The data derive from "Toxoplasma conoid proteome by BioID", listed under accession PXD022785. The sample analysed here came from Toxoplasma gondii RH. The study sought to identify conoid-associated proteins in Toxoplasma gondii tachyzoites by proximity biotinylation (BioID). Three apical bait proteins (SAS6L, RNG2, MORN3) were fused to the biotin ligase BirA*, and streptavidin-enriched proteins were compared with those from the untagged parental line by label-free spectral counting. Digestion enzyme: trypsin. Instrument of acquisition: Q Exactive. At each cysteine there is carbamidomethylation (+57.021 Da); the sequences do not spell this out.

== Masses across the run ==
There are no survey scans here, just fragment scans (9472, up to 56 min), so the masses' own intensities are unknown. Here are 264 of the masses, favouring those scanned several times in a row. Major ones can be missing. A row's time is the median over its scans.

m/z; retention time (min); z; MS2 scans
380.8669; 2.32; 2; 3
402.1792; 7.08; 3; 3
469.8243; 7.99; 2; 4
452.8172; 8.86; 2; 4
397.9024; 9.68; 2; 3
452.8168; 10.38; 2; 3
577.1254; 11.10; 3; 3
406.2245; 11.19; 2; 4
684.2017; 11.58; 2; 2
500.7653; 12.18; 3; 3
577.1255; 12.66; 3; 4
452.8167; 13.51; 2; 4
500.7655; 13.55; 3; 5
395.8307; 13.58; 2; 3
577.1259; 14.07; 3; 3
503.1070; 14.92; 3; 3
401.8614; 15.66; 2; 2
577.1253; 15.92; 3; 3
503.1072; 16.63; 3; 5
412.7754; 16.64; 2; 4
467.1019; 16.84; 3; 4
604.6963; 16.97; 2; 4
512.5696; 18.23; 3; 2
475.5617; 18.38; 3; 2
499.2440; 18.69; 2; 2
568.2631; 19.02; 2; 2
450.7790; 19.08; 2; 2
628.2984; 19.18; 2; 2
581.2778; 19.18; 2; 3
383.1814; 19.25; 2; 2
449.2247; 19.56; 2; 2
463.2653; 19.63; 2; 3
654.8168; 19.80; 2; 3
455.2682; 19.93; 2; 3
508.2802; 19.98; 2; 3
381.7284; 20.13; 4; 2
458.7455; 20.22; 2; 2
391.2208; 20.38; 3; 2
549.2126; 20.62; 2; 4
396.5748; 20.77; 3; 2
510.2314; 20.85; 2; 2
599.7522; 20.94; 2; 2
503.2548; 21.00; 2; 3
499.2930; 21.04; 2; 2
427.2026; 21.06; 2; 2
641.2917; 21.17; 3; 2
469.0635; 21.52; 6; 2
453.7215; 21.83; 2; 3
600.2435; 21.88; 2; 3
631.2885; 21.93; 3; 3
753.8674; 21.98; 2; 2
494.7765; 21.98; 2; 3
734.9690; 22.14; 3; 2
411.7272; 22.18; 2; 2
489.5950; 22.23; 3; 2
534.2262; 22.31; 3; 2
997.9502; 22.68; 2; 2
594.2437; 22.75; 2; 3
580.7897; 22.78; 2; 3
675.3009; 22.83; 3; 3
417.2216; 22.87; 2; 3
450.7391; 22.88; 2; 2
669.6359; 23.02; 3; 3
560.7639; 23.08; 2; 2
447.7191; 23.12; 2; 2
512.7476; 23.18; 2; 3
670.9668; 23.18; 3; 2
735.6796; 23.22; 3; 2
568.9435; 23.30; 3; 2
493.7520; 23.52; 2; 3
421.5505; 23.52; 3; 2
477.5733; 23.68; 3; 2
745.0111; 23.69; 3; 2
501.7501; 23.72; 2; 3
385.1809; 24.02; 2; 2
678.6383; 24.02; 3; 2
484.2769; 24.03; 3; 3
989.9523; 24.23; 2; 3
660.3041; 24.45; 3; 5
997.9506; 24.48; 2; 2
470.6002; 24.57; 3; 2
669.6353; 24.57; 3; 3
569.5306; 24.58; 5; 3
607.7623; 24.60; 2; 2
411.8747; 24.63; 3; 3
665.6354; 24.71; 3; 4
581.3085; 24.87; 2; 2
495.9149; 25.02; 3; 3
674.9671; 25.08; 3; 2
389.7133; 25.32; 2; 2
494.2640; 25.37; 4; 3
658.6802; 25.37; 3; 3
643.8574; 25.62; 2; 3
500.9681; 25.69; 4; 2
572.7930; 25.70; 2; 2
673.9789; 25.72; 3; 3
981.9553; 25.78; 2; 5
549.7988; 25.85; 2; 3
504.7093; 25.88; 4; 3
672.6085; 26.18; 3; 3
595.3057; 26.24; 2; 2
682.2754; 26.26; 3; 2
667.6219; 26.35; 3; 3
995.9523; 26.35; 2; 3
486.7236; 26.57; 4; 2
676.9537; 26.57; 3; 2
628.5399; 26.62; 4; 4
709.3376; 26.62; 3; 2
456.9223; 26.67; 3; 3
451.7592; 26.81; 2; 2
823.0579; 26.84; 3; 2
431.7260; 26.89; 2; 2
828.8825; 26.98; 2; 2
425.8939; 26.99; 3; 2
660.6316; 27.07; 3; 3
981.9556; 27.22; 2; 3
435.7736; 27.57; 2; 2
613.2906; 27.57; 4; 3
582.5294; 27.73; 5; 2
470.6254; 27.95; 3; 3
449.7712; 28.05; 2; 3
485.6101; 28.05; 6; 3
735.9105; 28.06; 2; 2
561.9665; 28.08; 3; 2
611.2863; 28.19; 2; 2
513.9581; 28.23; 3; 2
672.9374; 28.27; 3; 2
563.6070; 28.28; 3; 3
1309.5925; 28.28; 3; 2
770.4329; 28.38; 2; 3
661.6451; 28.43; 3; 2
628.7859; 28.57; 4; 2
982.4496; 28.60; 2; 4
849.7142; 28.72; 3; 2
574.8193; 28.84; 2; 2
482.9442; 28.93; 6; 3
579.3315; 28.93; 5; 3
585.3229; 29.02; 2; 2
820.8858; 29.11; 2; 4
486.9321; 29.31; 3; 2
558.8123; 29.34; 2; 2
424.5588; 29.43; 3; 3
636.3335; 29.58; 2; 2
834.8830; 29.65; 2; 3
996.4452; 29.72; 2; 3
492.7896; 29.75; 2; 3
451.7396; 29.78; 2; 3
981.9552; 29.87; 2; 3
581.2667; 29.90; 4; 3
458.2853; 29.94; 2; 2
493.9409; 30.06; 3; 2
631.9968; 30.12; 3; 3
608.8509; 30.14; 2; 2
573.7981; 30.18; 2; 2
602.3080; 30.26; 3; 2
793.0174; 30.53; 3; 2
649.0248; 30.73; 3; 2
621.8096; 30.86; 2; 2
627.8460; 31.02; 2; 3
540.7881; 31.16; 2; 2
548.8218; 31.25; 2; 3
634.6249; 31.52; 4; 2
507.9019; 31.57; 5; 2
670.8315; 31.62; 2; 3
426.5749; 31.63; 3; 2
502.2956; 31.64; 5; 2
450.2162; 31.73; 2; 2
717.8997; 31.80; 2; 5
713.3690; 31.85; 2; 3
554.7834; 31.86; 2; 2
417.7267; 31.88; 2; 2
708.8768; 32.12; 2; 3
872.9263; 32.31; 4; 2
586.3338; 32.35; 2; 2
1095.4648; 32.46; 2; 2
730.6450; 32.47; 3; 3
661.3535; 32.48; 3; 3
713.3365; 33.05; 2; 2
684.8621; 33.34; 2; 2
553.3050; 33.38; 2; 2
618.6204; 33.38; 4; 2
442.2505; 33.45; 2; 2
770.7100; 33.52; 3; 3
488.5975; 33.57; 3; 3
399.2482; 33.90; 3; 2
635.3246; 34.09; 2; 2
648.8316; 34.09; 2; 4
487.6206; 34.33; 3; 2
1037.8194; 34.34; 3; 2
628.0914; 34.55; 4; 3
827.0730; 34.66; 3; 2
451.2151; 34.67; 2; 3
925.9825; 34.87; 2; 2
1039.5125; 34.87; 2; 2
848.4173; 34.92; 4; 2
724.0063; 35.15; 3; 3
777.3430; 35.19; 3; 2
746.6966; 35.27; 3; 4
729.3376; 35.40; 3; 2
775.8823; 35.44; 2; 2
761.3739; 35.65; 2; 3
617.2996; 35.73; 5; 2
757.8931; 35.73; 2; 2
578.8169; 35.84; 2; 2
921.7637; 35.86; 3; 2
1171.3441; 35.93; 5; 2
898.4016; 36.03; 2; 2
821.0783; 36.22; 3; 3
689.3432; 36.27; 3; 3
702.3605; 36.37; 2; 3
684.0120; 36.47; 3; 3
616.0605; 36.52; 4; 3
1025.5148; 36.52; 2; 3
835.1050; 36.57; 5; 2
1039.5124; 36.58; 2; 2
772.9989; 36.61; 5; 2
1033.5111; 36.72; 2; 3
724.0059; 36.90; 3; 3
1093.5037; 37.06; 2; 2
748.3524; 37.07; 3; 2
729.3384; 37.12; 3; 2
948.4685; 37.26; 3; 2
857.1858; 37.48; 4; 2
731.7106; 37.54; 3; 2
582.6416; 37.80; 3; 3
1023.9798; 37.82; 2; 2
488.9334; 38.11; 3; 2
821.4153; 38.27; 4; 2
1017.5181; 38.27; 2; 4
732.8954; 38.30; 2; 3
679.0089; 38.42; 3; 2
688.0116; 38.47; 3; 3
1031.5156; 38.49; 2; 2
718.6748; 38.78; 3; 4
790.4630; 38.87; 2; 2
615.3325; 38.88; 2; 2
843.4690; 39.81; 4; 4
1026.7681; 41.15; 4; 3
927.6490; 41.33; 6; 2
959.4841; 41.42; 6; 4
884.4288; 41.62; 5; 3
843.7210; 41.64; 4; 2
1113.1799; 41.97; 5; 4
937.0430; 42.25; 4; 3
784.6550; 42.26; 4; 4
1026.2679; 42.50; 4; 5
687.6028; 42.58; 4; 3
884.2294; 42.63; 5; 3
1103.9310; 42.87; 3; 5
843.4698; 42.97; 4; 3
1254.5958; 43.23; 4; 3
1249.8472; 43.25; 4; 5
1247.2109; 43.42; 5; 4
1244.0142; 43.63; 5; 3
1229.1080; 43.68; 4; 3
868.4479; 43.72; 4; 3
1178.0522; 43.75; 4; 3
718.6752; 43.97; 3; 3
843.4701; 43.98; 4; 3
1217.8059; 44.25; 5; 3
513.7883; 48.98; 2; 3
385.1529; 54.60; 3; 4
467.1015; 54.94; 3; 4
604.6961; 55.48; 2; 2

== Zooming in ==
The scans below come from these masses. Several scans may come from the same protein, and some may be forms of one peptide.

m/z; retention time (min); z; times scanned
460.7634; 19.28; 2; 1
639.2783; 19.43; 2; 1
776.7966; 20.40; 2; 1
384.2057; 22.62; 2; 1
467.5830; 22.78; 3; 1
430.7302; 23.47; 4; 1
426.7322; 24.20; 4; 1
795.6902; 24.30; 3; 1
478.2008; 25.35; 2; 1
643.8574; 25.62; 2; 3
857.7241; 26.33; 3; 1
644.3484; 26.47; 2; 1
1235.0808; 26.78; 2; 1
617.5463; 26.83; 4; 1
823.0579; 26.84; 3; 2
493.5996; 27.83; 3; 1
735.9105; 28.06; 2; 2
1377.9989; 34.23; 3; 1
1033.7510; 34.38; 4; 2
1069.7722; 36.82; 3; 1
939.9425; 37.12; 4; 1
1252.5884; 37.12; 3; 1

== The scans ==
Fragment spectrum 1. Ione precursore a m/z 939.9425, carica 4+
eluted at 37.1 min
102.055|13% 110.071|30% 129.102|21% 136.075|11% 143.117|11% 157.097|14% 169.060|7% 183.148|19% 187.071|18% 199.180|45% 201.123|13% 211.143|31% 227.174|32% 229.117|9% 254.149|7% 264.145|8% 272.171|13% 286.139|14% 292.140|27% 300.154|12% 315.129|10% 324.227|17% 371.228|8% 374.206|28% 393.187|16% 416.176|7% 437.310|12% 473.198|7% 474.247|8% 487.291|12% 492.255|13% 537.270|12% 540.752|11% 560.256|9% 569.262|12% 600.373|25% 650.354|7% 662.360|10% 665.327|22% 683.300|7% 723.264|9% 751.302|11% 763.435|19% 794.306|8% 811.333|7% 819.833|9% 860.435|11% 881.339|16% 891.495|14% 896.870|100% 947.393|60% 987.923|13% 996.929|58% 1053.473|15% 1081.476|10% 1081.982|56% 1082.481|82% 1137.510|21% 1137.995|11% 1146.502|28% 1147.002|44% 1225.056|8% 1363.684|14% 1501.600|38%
Best candidate: LLPLYYQGTQEGVEGIVTPGHPCYSLSACCMPR isolated at M+3
Estimated confidence: fairly confident
Fragment ions: 102.055: immonium E | 110.071: immonium H | 129.102: internal GV-28 | 136.075: immonium Y | 157.097: internal GV | 169.060: internal EG-18 | 183.148: internal LP-28 | 187.071: internal EG | 199.180: a2 | 201.123: internal VT | 211.143: internal LP | 227.174: b2 | 229.117: internal VE | 272.171: y2 | 286.139: internal EGV | 292.140: internal PGH | 300.154: internal EGI | 315.129: internal QEG | 324.227: b3 | 371.228: internal GIVT | 374.206: internal PLY | 393.187: internal TPGH | 416.176: internal GTQE | 437.310: b4 | 487.291: internal LPLY | 537.270: internal PLYY | 600.373: b5 | 665.327: internal PLYYQ | 751.302: y12^2 | 763.435: b6 | 794.306: y6 | 819.833: y13^2 | 881.339: y7 | 891.495: b7 | 896.870: y15^2 | 947.393: y16^2 | 987.923: y17-18^2 | 996.929: y17^2 | 1053.473: y18^2 | 1081.982: y19^2 | 1082.481: y19^2 iso1 | 1137.995: y20-17^2 | 1146.502: y20^2 | 1147.002: y20^2 iso1 | 1363.684: b12 | 1501.600: y12

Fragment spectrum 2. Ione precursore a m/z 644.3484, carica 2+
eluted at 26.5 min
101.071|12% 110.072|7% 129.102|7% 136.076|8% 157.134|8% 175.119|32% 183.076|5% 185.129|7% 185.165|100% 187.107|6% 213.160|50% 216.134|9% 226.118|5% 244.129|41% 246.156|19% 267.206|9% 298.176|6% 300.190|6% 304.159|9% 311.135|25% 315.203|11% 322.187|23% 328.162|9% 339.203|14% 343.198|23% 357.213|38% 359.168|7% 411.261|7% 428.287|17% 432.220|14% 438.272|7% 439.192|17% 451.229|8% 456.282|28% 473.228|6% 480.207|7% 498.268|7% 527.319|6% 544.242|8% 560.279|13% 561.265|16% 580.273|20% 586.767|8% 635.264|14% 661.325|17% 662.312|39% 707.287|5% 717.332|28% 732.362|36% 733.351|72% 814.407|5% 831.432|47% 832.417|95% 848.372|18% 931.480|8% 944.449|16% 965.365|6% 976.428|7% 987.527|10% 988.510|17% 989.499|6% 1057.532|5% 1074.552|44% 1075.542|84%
Best candidate: LVSGVVATQ(deam)GEAR
Estimated confidence: fairly confident
Fragment ions: 175.119: y1 | 185.165: a2 | 187.107: internal VS | 213.160: b2 | 226.118: internal VSG-18 | 244.129: internal VSG | 246.156: y2 | 300.190: b3 | 339.203: b4-18 | 343.198: internal VSGV | 357.213: b4 | 428.287: a5 | 432.220: y4 | 438.272: b5-18 | 456.282: b5 | 544.242: y5-17 | 561.265: y5 | 662.312: y6 | 733.351: y7 | 814.407: y8-18 | 832.417: y8 | 931.480: y9 | 988.510: y10 | 1057.532: y11-18 | 1075.542: y11

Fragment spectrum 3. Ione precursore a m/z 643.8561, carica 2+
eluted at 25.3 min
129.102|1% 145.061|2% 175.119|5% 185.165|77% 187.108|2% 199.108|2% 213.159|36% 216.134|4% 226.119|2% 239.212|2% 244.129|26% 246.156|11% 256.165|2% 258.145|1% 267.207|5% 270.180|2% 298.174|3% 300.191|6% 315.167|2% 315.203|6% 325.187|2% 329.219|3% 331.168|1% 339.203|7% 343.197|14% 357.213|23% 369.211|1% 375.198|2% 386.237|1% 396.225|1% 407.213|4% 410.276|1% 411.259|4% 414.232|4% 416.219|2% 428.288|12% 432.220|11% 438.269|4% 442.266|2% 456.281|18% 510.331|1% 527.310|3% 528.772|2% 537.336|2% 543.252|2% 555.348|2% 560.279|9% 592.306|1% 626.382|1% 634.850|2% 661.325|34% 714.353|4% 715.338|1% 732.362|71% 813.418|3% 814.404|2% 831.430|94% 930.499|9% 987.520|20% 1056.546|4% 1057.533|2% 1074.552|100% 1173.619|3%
Compared with scan 2, the neutral mass is about 0.98 Da lighter. Recurring here: that scan's b2, b3, b4, b5, y1, y2 and y4. Shifted by that mass: scan 2's y5 to 560.279, y6 to 661.325, y7 to 732.362, y8 to 831.430, y9 to 930.499.
Best candidate: LVSGVVATQGEAR
Estimated confidence: confident
Fragment ions: 145.061: internal SG | 175.119: y1 | 185.165: a2 | 187.108: internal VS | 213.159: b2 | 226.119: internal VSG-18 | 244.129: internal VSG | 246.156: y2 | 256.165: internal GVV | 270.180: internal VVA | 300.191: b3 | 329.219: a4 | 331.168: y6^2 | 339.203: b4-18 | 343.197: internal VSGV | 357.213: b4 | 375.198: y3 | 407.213: y8-18^2 | 416.219: y8^2 | 428.288: a5 | 432.220: y4 | 438.269: b5-18 | 456.281: b5 | 528.772: y11-18^2 | 537.336: b6-18 | 543.252: y5-17 | 555.348: b6 | 560.279: y5 | 626.382: b7 | 634.850: parent-18^2 | 661.325: y6 | 714.353: y7-18 | 715.338: y7-17 | 732.362: y7 | 813.418: y8-18 | 814.404: y8-17 | 831.430: y8 | 930.499: y9 | 987.520: y10 | 1056.546: y11-18 | 1057.533: y11-17 | 1074.552: y11 | 1173.619: y12

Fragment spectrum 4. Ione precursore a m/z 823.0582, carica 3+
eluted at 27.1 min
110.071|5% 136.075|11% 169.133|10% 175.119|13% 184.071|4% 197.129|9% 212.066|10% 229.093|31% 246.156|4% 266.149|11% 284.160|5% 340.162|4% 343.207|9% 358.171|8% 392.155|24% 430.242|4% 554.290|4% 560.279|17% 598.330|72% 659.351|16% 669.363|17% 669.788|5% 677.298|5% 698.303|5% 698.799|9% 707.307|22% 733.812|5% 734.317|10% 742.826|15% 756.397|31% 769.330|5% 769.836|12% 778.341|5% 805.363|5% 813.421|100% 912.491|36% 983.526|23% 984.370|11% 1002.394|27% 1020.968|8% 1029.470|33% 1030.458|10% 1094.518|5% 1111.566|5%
Best candidate: SDQHSSGAMTPVSAGAAVGSAPASPAR
Estimated confidence: confident
Fragment ions: 110.071: immonium H | 169.133: internal PV-28 | 175.119: y1 | 197.129: internal PV | 246.156: y2 | 266.149: internal PVS-18 | 284.160: internal PVS | 343.207: y3 | 430.242: y4 | 598.330: y6 | 669.363: y7 | 669.788: b14-18^2 | 698.303: b15-18^2 | 698.799: b15-17^2 | 707.307: b15^2 | 733.812: b16-18^2 | 734.317: b16-17^2 | 742.826: b16^2 | 756.397: y8 | 769.330: b17-18^2 | 769.836: b17-17^2 | 778.341: b17^2 | 813.421: y9 | 912.491: y10 | 983.526: y11 | 1002.394: b10

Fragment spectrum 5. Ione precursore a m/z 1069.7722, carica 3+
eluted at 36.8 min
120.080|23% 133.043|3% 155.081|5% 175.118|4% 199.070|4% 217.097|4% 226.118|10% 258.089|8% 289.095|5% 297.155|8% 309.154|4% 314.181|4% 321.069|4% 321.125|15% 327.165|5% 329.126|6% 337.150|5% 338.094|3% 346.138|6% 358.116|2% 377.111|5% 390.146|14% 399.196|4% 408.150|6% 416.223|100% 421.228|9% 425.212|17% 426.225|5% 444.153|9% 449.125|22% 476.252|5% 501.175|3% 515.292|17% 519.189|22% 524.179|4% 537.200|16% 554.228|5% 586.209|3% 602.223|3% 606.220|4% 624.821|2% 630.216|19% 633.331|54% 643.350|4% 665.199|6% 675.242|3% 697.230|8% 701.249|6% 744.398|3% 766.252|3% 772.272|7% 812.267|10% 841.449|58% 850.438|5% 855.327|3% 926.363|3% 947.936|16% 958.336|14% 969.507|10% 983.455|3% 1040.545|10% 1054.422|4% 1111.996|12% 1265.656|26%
Best candidate: (ac)-MFSECCQPCAPCGEGEPGAAQPTQVPGSR
Estimated confidence: confident
Fragment ions: 120.080: immonium F | 133.043: immonium C(cam) | 155.081: internal PG | 175.118: y1 | 226.118: internal QP | 258.089: internal PC | 289.095: internal CQ | 297.155: internal AQP | 309.154: internal QPT-18 | 321.069: internal CC | 321.125: b2 | 327.165: internal QPT | 329.126: internal PCA | 377.111: internal SEC | 390.146: b3-18 | 399.196: y4-17 | 416.223: y4 | 421.228: y8^2 | 425.212: internal PGAAQ | 444.153: internal PCGE | 449.125: internal CCQ | 476.252: y9-18^2 | 501.175: internal PCGEG | 515.292: y5 | 519.189: b4-18 | 524.179: internal FSEC | 537.200: b4 | 586.209: internal PCAPC | 624.821: y13-17^2 | 630.216: internal PCGEGE | 633.331: y13^2 | 643.350: y6 | 697.230: b5 | 744.398: y7 | 841.449: y8 | 947.936: y19^2 | 969.507: y9 | 983.455: y20^2 | 1040.545: y10 | 1111.996: y22^2 | 1265.656: y13

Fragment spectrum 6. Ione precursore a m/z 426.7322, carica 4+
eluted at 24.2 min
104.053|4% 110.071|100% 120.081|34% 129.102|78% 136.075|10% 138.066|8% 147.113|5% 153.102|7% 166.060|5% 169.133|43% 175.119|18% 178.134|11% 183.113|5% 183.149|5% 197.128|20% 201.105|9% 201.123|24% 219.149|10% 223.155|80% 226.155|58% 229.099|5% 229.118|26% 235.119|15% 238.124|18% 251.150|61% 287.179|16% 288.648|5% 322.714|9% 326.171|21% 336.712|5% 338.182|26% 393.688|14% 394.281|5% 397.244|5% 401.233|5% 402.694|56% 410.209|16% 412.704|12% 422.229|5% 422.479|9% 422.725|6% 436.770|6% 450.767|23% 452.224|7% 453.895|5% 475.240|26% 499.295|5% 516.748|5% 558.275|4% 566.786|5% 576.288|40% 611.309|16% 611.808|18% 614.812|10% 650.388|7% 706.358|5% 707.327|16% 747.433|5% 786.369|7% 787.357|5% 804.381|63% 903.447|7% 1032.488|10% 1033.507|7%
Best candidate: HIPKPVEVPMTHYR
Estimated confidence: confident
Fragment ions: 104.053: immonium M | 110.071: immonium H | 136.075: immonium Y | 169.133: internal PV-28 | 175.119: y1 | 197.128: internal PV | 201.105: internal PM-28 | 201.123: internal VE-28 | 223.155: a2 | 226.155: internal PK | 229.099: internal PM | 229.118: internal VE | 238.124: y3^2 | 251.150: b2 | 287.179: b5^2 | 288.648: y4^2 | 326.171: internal PVE | 336.712: b6^2 | 338.182: y2 | 393.688: y6-18^2 | 401.233: b7^2 | 402.694: y6^2 | 410.209: y10^3 | 422.229: parent-18^4 | 422.479: parent-17^4 | 450.767: b8^2 | 452.224: y7^2 | 475.240: y3 | 499.295: b9^2 | 516.748: y8^2 | 558.275: y4-18 | 576.288: y4 | 614.812: y10^2 | 650.388: internal PKPVEV | 707.327: y5 | 786.369: y6-18 | 787.357: y6-17 | 804.381: y6 | 903.447: y7 | 1032.488: y8

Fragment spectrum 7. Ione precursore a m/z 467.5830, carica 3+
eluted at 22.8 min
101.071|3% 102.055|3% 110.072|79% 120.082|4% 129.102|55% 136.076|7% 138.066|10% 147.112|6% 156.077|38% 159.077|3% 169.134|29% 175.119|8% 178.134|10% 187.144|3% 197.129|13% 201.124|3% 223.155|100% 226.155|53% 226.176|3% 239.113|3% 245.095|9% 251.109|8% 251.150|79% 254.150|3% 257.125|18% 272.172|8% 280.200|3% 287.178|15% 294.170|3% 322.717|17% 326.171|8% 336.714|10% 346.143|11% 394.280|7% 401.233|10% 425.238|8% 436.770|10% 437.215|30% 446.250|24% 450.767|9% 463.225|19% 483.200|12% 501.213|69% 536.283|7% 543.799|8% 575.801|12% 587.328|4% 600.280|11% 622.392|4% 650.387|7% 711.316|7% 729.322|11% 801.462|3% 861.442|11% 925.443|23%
Compared with scan 6, this peptide measures about 303.17 Da lighter. Shared peaks include that scan's b2, b5^2, b6^2, b7^2 and b8^2. Shifted by that mass, divided by the ion's charge: that scan's y6 to 501.213 (y4 here), y6^2 to 251.109 (y4^2 here), y7 to 600.280 (y5 here), y8 to 729.322 (y6 here), y10^2 to 463.225 (y8^2 here).
Best candidate: HIPKPVEVPM(ox)TH
Estimated confidence: fairly confident
Other possibilities: HIPKPVEVP(ox)MTH (doubtful)
Fragment ions, taking the likeliest candidate: 102.055: immonium E | 110.072: immonium H | 138.066: y1-18 | 156.077: y1 | 169.134: internal PV-28 | 197.129: internal PV | 223.155: a2 | 226.155: internal PK | 239.113: y2-18 | 245.095: internal PM(ox) | 251.109: y4^2 | 251.150: b2 | 257.125: y2 | 287.178: b5^2 | 326.171: internal PVE | 336.714: b6^2 | 346.143: internal PM(ox)T | 401.233: b7^2 | 425.238: internal PVEV | 437.215: y4-64 | 446.250: parent-64^3 | 450.767: b8^2 | 463.225: y8^2 | 483.200: y4-18 | 501.213: y4 | 536.283: y5-64 | 543.799: y10-64^2 | 575.801: y10^2 | 600.280: y5 | 650.387: internal PKPVEV | 711.316: y6-18 | 729.322: y6 | 801.462: b7 | 861.442: y8-64 | 925.443: y8

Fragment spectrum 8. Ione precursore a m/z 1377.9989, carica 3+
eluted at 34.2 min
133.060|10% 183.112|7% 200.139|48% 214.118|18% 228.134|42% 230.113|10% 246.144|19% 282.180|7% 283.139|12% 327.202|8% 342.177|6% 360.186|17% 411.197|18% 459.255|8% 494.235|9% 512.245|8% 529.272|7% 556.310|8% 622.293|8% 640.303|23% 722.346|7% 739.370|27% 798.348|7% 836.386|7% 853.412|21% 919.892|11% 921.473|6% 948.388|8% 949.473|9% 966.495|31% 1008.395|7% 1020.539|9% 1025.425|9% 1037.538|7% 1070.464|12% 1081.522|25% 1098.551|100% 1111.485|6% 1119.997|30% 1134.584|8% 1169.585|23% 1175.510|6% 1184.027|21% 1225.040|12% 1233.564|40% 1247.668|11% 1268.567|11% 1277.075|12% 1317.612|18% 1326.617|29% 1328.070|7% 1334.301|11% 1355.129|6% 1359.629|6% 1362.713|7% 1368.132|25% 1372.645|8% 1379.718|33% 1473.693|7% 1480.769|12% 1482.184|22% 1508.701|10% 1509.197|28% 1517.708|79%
Best candidate: GPEDNQGQQAPHHQAGGEGPFVQVSVTPLAPGQQTQVNIN
Estimated confidence: fairly confident
Fragment ions: 133.060: y1 | 214.118: internal VN | 228.134: y2-18 | 230.113: internal QT | 246.144: y2 | 282.180: internal PLA | 283.139: internal PGQ | 327.202: internal VQV | 342.177: y3-18 | 360.186: y3 | 411.197: internal PGQQ | 459.255: y4 | 512.245: internal PGQQT | 640.303: internal PGQQTQ | 798.348: b15^2 | 919.892: b18^2 | 1008.395: b10-17 | 1025.425: b10 | 1070.464: b21^2 | 1081.522: y10-17 | 1098.551: y10 | 1111.485: b22-17^2 | 1119.997: b22^2 | 1169.585: y11 | 1175.510: b23-17^2 | 1184.027: b23^2 | 1225.040: b24-17^2 | 1233.564: b24^2 | 1268.567: b25-17^2 | 1277.075: b25^2 | 1317.612: b26-18^2 | 1326.617: b26^2 | 1368.132: b27-18^2 | 1379.718: y13 | 1473.693: b29-17^2 | 1480.769: y14 | 1508.701: b30-18^2 | 1509.197: b30-17^2 | 1517.708: b30^2

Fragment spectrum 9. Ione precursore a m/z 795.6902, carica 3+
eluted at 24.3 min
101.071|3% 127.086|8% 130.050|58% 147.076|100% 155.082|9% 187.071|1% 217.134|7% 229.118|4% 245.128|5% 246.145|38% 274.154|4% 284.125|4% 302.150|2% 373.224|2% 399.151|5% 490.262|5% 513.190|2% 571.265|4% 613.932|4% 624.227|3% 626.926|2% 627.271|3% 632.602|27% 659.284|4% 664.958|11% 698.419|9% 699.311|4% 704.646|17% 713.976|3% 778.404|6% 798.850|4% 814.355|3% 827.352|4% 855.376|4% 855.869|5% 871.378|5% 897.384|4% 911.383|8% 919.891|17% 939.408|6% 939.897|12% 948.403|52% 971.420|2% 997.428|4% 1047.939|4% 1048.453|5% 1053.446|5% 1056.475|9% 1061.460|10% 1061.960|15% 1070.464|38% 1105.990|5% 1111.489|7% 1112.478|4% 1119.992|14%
Compared with scan 8, the neutral mass is about 1746.93 Da lighter. Shared peaks include that scan's b18^2, b21^2 and b22^2.
Best candidate: GPEDNQGQQAPHHQAGGEGPFVQ
Estimated confidence: fairly confident
Fragment ions: 101.071: immonium Q | 127.086: a2 | 130.050: y1-17 | 147.076: y1 | 155.082: b2 | 187.071: internal GE | 217.134: internal PF-28 | 229.118: y2-17 | 245.128: internal PF | 246.145: y2 | 284.125: b3 | 302.150: internal GPF | 399.151: b4 | 490.262: y4 | 513.190: b5 | 624.227: b6-17 | 855.376: b17^2 | 911.383: b18-17^2 | 919.891: b18^2 | 939.408: b19-18^2 | 939.897: b19-17^2 | 948.403: b19^2 | 1061.460: b21-18^2 | 1061.960: b21-17^2 | 1070.464: b21^2 | 1111.489: b22-17^2 | 1119.992: b22^2

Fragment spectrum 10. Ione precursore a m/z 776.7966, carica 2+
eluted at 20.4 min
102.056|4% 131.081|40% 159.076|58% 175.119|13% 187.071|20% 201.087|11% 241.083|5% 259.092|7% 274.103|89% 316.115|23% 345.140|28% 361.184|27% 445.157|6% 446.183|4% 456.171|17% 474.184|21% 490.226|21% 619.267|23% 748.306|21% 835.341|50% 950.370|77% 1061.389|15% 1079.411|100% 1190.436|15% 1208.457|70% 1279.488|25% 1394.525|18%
Best candidate: SADAEEDSEEEGER
Estimated confidence: confident
Fragment ions: 102.056: immonium E | 131.081: a2 | 159.076: b2 | 175.119: y1 | 187.071: internal AD | 201.087: internal AE | 241.083: internal EE-18 | 259.092: internal EE | 274.103: b3 | 316.115: internal DAE | 345.140: b4 | 361.184: y3 | 445.157: internal DAEE | 456.171: b5-18 | 474.184: b5 | 490.226: y4 | 619.267: y5 | 748.306: y6 | 835.341: y7 | 950.370: y8 | 1079.411: y9 | 1190.436: y10-18 | 1208.457: y10 | 1279.488: y11 | 1394.525: y12

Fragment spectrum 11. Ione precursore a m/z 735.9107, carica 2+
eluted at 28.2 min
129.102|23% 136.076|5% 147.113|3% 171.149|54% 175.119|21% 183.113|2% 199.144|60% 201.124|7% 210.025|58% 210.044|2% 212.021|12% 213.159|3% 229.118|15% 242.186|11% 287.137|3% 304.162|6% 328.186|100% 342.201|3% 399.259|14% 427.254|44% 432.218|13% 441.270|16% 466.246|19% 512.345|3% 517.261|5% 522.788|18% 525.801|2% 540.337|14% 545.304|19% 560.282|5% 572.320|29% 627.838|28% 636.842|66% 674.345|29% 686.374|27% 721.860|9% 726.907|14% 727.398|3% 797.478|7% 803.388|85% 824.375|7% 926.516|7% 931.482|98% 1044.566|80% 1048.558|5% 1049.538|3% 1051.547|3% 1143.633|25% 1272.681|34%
Best candidate: VVEVLKEEIQER
Estimated confidence: confident
Fragment ions: 171.149: a2 | 175.119: y1 | 199.144: b2 | 201.124: internal VE-28 | 213.159: internal VL | 229.118: internal VE | 242.186: internal LK | 287.137: y2-17 | 304.162: y2 | 328.186: b3 | 342.201: internal EVL | 399.259: a4 | 427.254: b4 | 432.218: y3 | 441.270: internal VEVL | 466.246: y7^2 | 512.345: a5 | 522.788: y8^2 | 540.337: b5 | 545.304: y4 | 572.320: y9^2 | 627.838: y10-18^2 | 636.842: y10^2 | 674.345: y5 | 686.374: y11^2 | 726.907: parent-18^2 | 727.398: parent-17^2 | 797.478: b7 | 803.388: y6 | 926.516: b8 | 931.482: y7 | 1044.566: y8 | 1143.633: y9 | 1272.681: y10

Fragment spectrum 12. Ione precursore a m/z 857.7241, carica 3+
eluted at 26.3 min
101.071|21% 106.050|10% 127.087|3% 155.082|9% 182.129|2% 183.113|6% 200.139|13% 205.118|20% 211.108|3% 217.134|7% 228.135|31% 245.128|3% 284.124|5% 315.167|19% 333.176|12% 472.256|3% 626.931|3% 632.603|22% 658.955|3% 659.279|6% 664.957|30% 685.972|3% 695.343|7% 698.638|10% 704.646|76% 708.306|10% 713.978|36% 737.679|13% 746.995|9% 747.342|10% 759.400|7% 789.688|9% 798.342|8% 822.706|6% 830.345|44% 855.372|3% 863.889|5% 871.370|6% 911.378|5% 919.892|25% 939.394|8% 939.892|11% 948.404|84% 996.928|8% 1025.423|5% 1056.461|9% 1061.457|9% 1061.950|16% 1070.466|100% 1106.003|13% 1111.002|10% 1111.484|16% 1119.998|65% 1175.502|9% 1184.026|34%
Compared with scan 9, the neutral mass is about 186.10 Da heavier. Recurring here: that scan's b2, b3, b17^2, b18^2, b19^2, b21^2 and b22^2. Shifted by that mass: scan 9's y1 to 333.176 (y3 here).
Best candidate: GPEDNQGQQAPHHQAGGEGPFVQVS
Estimated confidence: confident
Fragment ions: 101.071: immonium Q | 106.050: y1 | 127.087: a2 | 155.082: b2 | 200.139: internal VQ-28 | 205.118: y2 | 217.134: internal PF-28 | 228.135: internal VQ | 245.128: internal PF | 284.124: b3 | 315.167: y3-18 | 333.176: y3 | 472.256: internal PFVQ | 798.342: b15^2 | 855.372: b17^2 | 911.378: b18-17^2 | 919.892: b18^2 | 939.394: b19-18^2 | 939.892: b19-17^2 | 948.404: b19^2 | 996.928: b20^2 | 1025.423: b10 | 1061.457: b21-18^2 | 1061.950: b21-17^2 | 1070.466: b21^2 | 1111.002: b22-18^2 | 1111.484: b22-17^2 | 1119.998: b22^2 | 1184.026: b23^2

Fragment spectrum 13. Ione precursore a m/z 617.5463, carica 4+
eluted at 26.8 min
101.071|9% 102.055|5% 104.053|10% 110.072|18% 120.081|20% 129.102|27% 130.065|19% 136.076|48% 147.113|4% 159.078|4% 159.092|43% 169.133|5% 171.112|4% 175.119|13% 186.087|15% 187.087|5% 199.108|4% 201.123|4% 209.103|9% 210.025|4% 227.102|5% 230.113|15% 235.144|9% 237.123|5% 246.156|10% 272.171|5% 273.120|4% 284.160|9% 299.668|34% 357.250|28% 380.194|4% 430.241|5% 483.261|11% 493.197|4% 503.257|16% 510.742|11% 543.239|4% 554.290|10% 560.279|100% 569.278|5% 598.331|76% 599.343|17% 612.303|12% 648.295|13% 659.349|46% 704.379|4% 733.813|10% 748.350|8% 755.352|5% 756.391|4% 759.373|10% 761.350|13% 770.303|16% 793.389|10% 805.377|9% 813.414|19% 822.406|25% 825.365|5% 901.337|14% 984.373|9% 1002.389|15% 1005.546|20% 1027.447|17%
Same neutral mass as scan 4, in a different charge state and at about the same time. The peaks in common include scan 4's b10, y1, y2, y4, y6, y8 and y9.
Best candidate: SDQHSSGAMTPVSAGAAVGSAPASPAR
Estimated confidence: fairly confident
Fragment ions: 101.071: immonium Q | 104.053: immonium M | 110.072: immonium H | 175.119: y1 | 246.156: y2 | 284.160: internal PVS | 299.668: y6^2 | 430.241: y4 | 483.261: y5-18 | 493.197: b10-17^2 | 598.331: y6 | 733.813: b16-18^2 | 756.391: y8 | 770.303: b8 | 813.414: y9 | 901.337: b9 | 984.373: b10-18 | 1002.389: b10

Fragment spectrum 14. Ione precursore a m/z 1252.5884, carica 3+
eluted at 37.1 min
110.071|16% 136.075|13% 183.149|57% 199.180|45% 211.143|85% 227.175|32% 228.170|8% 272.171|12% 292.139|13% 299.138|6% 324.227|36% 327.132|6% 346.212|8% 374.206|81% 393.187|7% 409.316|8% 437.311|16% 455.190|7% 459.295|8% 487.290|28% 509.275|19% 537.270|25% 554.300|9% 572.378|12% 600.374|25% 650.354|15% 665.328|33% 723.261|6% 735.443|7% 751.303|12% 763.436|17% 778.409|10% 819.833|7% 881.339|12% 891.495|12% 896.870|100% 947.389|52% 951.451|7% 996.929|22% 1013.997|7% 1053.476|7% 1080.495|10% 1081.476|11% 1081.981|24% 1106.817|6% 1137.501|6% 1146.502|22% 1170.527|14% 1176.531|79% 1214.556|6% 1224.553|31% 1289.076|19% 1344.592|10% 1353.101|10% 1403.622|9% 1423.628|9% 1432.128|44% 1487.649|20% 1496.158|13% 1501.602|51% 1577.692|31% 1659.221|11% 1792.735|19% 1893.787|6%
Best candidate: LLPLYYQGTQEGVEGIVTPGHPCYSLSACCMPR isolated at M+2
Estimated confidence: confident
Fragment ions: 110.071: immonium H | 136.075: immonium Y | 183.149: internal LP-28 | 199.180: a2 | 211.143: internal LP | 227.175: b2 | 272.171: y2 | 292.139: internal PGH | 299.138: internal YY-28 | 324.227: b3 | 327.132: internal YY | 374.206: internal PLY | 393.187: internal TPGH | 409.316: a4 | 437.311: b4 | 455.190: internal YYQ | 487.290: internal LPLY | 537.270: internal PLYY | 572.378: a5 | 600.374: b5 | 665.328: internal PLYYQ | 735.443: a6 | 751.303: y12^2 | 763.436: b6 | 819.833: y13^2 | 881.339: y7 | 891.495: b7 | 896.870: y15^2 | 947.389: y16^2 | 996.929: y17^2 | 1053.476: y18^2 | 1081.981: y19^2 | 1137.501: y20-18^2 | 1146.502: y20^2 | 1176.531: y31^3 | 1224.553: y22^2 | 1289.076: y23^2 | 1344.592: y24-17^2 | 1353.101: y24^2 | 1403.622: y25^2 | 1423.628: y26-17^2 | 1432.128: y26^2 | 1487.649: y27-17^2 | 1496.158: y27^2 | 1501.602: y12 | 1577.692: y28^2 | 1659.221: y29^2 | 1792.735: y15 | 1893.787: y16

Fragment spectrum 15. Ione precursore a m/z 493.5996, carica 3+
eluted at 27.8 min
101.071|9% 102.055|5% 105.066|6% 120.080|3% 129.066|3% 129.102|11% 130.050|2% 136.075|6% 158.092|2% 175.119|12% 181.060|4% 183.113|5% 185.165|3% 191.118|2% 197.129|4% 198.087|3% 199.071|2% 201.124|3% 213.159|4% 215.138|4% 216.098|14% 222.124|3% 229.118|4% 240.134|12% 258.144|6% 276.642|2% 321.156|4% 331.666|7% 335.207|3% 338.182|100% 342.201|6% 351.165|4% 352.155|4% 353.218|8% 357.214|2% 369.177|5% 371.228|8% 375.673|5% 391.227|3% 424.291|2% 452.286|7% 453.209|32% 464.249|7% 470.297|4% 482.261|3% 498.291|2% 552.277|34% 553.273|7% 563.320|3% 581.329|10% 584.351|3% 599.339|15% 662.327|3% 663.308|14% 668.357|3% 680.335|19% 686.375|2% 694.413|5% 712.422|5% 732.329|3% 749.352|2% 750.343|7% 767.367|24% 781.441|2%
Best candidate: EKIVEISQVDYR
Estimated confidence: confident
Fragment ions: 101.071: immonium Q | 102.055: a1 | 136.075: immonium Y | 158.092: y1-17 | 175.119: y1 | 183.113: internal IS-18 | 185.165: internal IV-28 | 198.087: internal SQ-18 | 201.124: internal IS | 213.159: internal IV | 216.098: internal SQ | 229.118: internal VE | 240.134: b2-18 | 258.144: b2 | 276.642: y4^2 | 321.156: y2-17 | 331.666: y5-18^2 | 338.182: y2 | 342.201: internal IVE | 353.218: b3-18 | 371.228: b3 | 375.673: y6-17^2 | 391.227: b7-18^2 | 452.286: b4-18 | 453.209: y3 | 470.297: b4 | 552.277: y4 | 581.329: b5-18 | 599.339: b5 | 662.327: y5-18 | 663.308: y5-17 | 680.335: y5 | 694.413: b6-18 | 712.422: b6 | 749.352: y6-18 | 750.343: y6-17 | 767.367: y6 | 781.441: b7-18

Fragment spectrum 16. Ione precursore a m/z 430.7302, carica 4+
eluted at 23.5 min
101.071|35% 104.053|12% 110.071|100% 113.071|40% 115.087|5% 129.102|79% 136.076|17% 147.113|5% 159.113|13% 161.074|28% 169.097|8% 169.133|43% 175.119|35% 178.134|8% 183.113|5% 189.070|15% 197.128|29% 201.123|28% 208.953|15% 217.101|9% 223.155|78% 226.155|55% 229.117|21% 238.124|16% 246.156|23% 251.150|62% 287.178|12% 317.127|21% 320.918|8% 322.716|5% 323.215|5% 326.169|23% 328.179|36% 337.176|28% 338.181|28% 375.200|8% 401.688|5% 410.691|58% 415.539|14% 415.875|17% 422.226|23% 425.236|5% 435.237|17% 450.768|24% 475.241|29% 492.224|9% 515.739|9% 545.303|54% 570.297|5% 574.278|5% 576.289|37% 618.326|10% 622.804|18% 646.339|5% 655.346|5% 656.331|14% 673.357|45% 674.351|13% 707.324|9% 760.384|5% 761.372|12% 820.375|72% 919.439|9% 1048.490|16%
Compared with scan 6, the neutral mass is about 15.99 Da heavier. Shared peaks include scan 6's b2, b5^2, b8^2, y1, y2, y3, y3^2 and y4. Moved by the same mass, divided by the ion's charge: that scan's y6 to 820.375, y6^2 to 410.691, y7 to 919.439, y8 to 1048.490, y10^2 to 622.804.
Best candidate: HIPKPVEVPM(ox)THYR
Estimated confidence: tentative
Other possibilities: HIPKPVEVP(ox)MTHYR (doubtful)
Fragment ions, taking the likeliest candidate: 104.053: immonium M | 110.071: immonium H | 136.076: immonium Y | 169.133: internal PV-28 | 175.119: y1 | 197.128: internal PV | 201.123: internal VE-28 | 223.155: a2 | 226.155: internal PK | 229.117: internal VE | 238.124: y3^2 | 251.150: b2 | 287.178: b5^2 | 326.169: internal PVE | 338.181: y2 | 401.688: y6-18^2 | 410.691: y6^2 | 415.539: y10^3 | 415.875: y10^3 iso1 | 425.236: internal PVEV | 450.768: b8^2 | 475.241: y3 | 515.739: y8-18^2 | 574.278: y9^2 | 576.289: y4 | 622.804: y10^2 | 820.375: y6 | 919.439: y7 | 1048.490: y8

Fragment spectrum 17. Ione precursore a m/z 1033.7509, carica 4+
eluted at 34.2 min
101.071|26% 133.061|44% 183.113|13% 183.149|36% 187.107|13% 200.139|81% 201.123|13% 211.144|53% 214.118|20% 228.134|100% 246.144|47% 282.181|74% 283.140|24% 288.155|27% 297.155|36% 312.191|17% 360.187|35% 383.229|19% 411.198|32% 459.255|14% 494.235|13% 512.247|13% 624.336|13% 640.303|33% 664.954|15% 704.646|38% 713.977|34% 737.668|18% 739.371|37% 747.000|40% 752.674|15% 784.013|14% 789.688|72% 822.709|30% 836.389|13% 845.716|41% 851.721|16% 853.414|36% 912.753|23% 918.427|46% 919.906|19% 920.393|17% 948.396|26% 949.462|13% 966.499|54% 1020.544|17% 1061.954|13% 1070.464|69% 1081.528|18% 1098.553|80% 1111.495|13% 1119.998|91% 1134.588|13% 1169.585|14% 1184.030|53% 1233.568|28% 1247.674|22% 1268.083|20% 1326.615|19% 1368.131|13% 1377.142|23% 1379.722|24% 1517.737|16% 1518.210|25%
The same neutral mass as scan 8, at another charge and at about the same time. Shared peaks include that scan's b30^2, y1, y2, y3, y4, y10, y11 and y13.
Best candidate: GPEDNQGQQAPHHQAGGEGPFVQVSVTPLAPGQQTQVNIN
Estimated confidence: fairly confident
Fragment ions: 101.071: immonium Q | 133.061: y1 | 183.113: internal VT-18 | 183.149: internal PL-28 | 187.107: internal VS | 201.123: internal VT | 211.144: internal PL | 214.118: internal VN | 228.134: y2-18 | 246.144: y2 | 282.181: internal PLA | 283.140: internal PGQ | 288.155: internal SVT | 297.155: internal QAP | 312.191: internal TPL | 360.187: y3 | 383.229: internal TPLA | 411.198: internal PGQQ | 459.255: y4 | 512.247: internal PGQQT | 640.303: internal PGQQTQ | 664.954: b20^3 | 713.977: b21^3 | 747.000: b22^3 | 789.688: b23^3 | 822.709: b24^3 | 851.721: b25^3 | 918.427: b27^3 | 948.396: b19^2 | 1061.954: b21-17^2 | 1070.464: b21^2 | 1081.528: y10-17 | 1098.553: y10 | 1111.495: b22-17^2 | 1119.998: b22^2 | 1169.585: y11 | 1184.030: b23^2 | 1233.568: b24^2 | 1268.083: b25-18^2 | 1326.615: b26^2 | 1368.131: b27-18^2 | 1377.142: b27^2 | 1379.722: y13 | 1517.737: b30^2

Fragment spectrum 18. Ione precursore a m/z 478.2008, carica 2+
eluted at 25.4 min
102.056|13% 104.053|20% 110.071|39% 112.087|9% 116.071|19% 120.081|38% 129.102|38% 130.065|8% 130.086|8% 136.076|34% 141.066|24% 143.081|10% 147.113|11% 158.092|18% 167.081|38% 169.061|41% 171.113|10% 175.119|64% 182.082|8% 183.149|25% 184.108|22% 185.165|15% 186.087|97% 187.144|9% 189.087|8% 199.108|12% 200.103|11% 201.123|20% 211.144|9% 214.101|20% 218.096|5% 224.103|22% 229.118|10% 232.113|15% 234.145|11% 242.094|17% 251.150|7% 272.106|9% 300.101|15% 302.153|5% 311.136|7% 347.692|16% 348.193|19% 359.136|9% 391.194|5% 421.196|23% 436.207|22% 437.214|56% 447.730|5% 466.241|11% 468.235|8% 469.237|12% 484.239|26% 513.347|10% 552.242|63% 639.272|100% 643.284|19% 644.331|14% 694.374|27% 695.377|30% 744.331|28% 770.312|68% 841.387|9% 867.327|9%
Best candidate: ANMSDFDR
Estimated confidence: confident
Fragment ions: 104.053: immonium M | 112.087: immonium R-17 | 120.081: immonium F | 158.092: a2 | 169.061: b2-17 | 175.119: y1 | 186.087: b2 | 300.101: b3-17 | 311.136: y5-18^2 | 437.214: y3 | 552.242: y4 | 639.272: y5 | 770.312: y6 | 867.327: y7-17

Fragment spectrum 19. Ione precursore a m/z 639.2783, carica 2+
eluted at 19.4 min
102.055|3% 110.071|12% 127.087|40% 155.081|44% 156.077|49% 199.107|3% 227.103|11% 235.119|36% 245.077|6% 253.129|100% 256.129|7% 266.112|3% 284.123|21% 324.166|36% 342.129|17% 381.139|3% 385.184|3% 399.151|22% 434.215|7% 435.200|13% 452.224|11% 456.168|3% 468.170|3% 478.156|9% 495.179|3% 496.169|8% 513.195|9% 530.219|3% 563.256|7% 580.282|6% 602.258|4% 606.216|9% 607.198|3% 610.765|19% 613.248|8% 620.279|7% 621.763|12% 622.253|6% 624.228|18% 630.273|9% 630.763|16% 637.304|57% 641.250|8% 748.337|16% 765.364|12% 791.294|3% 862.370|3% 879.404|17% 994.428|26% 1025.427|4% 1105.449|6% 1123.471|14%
Compared with scan 9, this peptide measures about 1107.51 Da lighter. Shared peaks include that scan's b2, b3, b4 and b5.
Best candidate: GPEDNQGQQAPH
Estimated confidence: confident
Fragment ions: 102.055: immonium E | 110.071: immonium H | 127.087: a2 | 155.081: b2 | 156.077: y1 | 199.107: internal PE-28 | 227.103: internal PE | 235.119: y2-18 | 245.077: internal ED | 253.129: y2 | 256.129: a3 | 266.112: b3-18 | 284.123: b3 | 324.166: y3 | 342.129: internal PED | 381.139: b4-18 | 385.184: internal GQQA | 399.151: b4 | 434.215: y4-18 | 435.200: y4-17 | 452.224: y4 | 456.168: internal PEDN | 495.179: b5-18 | 496.169: b5-17 | 513.195: b5 | 563.256: y5-17 | 580.282: y5 | 602.258: y11-17^2 | 610.765: y11^2 | 620.279: y6-17 | 624.228: b6-17 | 630.273: parent-18^2 | 630.763: parent-17^2 | 637.304: y6 | 641.250: b6 | 748.337: y7-17 | 765.364: y7 | 862.370: y8-17 | 879.404: y8 | 994.428: y9 | 1025.427: b10 | 1105.449: b11-17 | 1123.471: y10

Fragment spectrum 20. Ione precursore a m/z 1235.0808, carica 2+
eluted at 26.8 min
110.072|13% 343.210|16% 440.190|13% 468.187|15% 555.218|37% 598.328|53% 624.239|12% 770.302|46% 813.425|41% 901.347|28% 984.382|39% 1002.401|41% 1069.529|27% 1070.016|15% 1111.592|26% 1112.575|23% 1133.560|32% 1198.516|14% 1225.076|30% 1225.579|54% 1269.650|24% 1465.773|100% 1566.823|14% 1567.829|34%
Best candidate: SDQHSSGAMTPVSAGAAVGSAPASPAR isolated at M+2
Estimated confidence: fairly confident
Fragment ions: 110.072: immonium H | 343.210: y3 | 440.190: a4 | 468.187: b4 | 555.218: b5 | 598.328: y6 | 624.239: b6-18 | 770.302: b8 | 813.425: y9 | 901.347: b9 | 984.382: b10-18 | 1002.401: b10 | 1111.592: y13 | 1198.516: b12 | 1225.076: parent-18^2 | 1225.579: parent-17^2 | 1269.650: y15 | 1465.773: y17 | 1566.823: y18 | 1567.829: y18 iso1

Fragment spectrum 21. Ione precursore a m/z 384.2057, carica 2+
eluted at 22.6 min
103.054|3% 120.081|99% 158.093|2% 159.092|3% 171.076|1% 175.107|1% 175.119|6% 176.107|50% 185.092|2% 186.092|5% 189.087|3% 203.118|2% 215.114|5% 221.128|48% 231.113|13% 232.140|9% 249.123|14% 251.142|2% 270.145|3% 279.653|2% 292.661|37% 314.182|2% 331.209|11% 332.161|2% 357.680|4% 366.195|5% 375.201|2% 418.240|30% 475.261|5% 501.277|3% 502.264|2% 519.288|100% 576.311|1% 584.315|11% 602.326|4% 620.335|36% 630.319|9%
Best candidate: FTTSVGR
Estimated confidence: confident
Fragment ions: 120.081: immonium F | 158.093: y1-17 | 171.076: internal TS-18 | 175.119: y1 | 189.087: internal TS | 215.114: y2-17 | 221.128: a2 | 231.113: b2-18 | 232.140: y2 | 249.123: b2 | 251.142: y5-18^2 | 314.182: y3-17 | 331.209: y3 | 332.161: b3-18 | 375.201: parent-18^2 | 418.240: y4 | 501.277: y5-18 | 502.264: y5-17 | 519.288: y5 | 602.326: y6-18 | 620.335: y6

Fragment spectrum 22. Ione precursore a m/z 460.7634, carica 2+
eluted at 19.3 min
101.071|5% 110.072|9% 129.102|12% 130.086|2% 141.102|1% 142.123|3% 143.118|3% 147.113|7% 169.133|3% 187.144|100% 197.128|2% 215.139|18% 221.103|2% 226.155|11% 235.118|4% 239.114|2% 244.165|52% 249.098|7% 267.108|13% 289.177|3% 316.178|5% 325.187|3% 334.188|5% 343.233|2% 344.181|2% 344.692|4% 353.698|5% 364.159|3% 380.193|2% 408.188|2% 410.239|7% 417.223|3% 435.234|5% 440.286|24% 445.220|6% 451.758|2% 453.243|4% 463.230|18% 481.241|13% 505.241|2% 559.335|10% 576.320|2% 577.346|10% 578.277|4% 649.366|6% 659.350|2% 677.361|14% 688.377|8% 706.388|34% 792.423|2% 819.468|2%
Best candidate: TIEHPVPK
Estimated confidence: confident
Fragment ions: 110.072: immonium H | 129.102: y1-18 | 130.086: y1-17 | 147.113: y1 | 187.144: a2 | 197.128: b2-18 | 215.139: b2 | 226.155: y2-18 | 235.118: internal HP | 239.114: internal EH-28 | 244.165: y2 | 249.098: internal EH-18 | 267.108: internal EH | 289.177: y5^2 | 334.188: internal HPV | 343.233: y3 | 344.181: b3 | 344.692: y6-18^2 | 353.698: y6^2 | 364.159: internal EHP | 380.193: internal IEH | 410.239: y7^2 | 440.286: y4 | 451.758: parent-18^2 | 453.243: a4 | 463.230: b4-18 | 481.241: b4 | 577.346: y5 | 649.366: a6 | 659.350: b6-18 | 677.361: b6 | 688.377: y6-18 | 706.388: y6 | 819.468: y7

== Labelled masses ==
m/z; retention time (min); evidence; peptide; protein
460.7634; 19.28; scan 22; TIEHPVPK; Alveolin domain containing intermediate filament IMC4 (A0A0F7UX90)
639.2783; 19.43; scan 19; GPEDNQGQQAPH; Alveolin domain containing intermediate filament IMC4 (A0A0F7UX90)
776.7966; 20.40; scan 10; SADAEEDSEEEGER; Vacuolar import/degradation Vid27 C-terminal domain-containing protein (A0A0F7UQA3)
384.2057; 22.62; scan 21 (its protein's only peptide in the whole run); FTTSVGR; 40S ribosomal protein S30 (B9PTA0) (rests on one peptide)
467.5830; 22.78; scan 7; HIPKPVEVPM(ox)TH (site uncertain); Alveolin domain containing intermediate filament IMC4 (A0A0F7UX90)
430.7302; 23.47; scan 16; HIPKPVEVPM(ox)THYR (site uncertain); Alveolin domain containing intermediate filament IMC4 (A0A0F7UX90)
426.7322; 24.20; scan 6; HIPKPVEVPMTHYR; Alveolin domain containing intermediate filament IMC4 (A0A0F7UX90)
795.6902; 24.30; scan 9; GPEDNQGQQAPHHQAGGEGPFVQ; Alveolin domain containing intermediate filament IMC4 (A0A0F7UX90)
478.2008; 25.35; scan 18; ANMSDFDR; 60S ribosomal protein L14, putative (A0A0F7V4A2)
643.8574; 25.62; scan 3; LVSGVVATQGEAR; Alveolin domain containing intermediate filament IMC4 (A0A0F7UX90)
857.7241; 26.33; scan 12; GPEDNQGQQAPHHQAGGEGPFVQVS; Alveolin domain containing intermediate filament IMC4 (A0A0F7UX90)
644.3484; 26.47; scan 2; LVSGVVATQ(deam)GEAR; Alveolin domain containing intermediate filament IMC4 (A0A0F7UX90)
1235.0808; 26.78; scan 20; SDQHSSGAMTPVSAGAAVGSAPASPAR isolated at M+2; Alveolin domain containing intermediate filament IMC4 (A0A0F7UX90)
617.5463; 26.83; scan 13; SDQHSSGAMTPVSAGAAVGSAPASPAR; Alveolin domain containing intermediate filament IMC4 (A0A0F7UX90)
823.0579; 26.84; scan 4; SDQHSSGAMTPVSAGAAVGSAPASPAR; Alveolin domain containing intermediate filament IMC4 (A0A0F7UX90)
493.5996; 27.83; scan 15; EKIVEISQVDYR; Alveolin domain containing intermediate filament IMC4 (A0A0F7UX90)
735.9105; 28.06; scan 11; VVEVLKEEIQER; Alveolin domain containing intermediate filament IMC4 (A0A0F7UX90)
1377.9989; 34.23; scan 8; GPEDNQGQQAPHHQAGGEGPFVQVSVTPLAPGQQTQVNIN; Alveolin domain containing intermediate filament IMC4 (A0A0F7UX90)
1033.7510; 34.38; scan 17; GPEDNQGQQAPHHQAGGEGPFVQVSVTPLAPGQQTQVNIN; Alveolin domain containing intermediate filament IMC4 (A0A0F7UX90)
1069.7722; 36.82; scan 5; (ac)-MFSECCQPCAPCGEGEPGAAQPTQVPGSR; Alveolin domain containing intermediate filament IMC4 (A0A0F7UX90)
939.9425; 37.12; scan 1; LLPLYYQGTQEGVEGIVTPGHPCYSLSACCMPR isolated at M+3; Alveolin domain containing intermediate filament IMC4 (A0A0F7UX90)
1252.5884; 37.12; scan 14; LLPLYYQGTQEGVEGIVTPGHPCYSLSACCMPR isolated at M+2; Alveolin domain containing intermediate filament IMC4 (A0A0F7UX90)

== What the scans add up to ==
- Scans 1, 2, 3, 4, 5, 6, 7, 8, 9, 11, 12, 13, 14, 15, 16, 17, 19, 20 and 22: 13 peptides of Alveolin domain containing intermediate filament IMC4 (BN1205_024040, A0A0F7UX90). These scans cover residues 1-42, 52-63, 158-169, 226-239, 284-291, 299-331 and 386-452 of its 452 residues.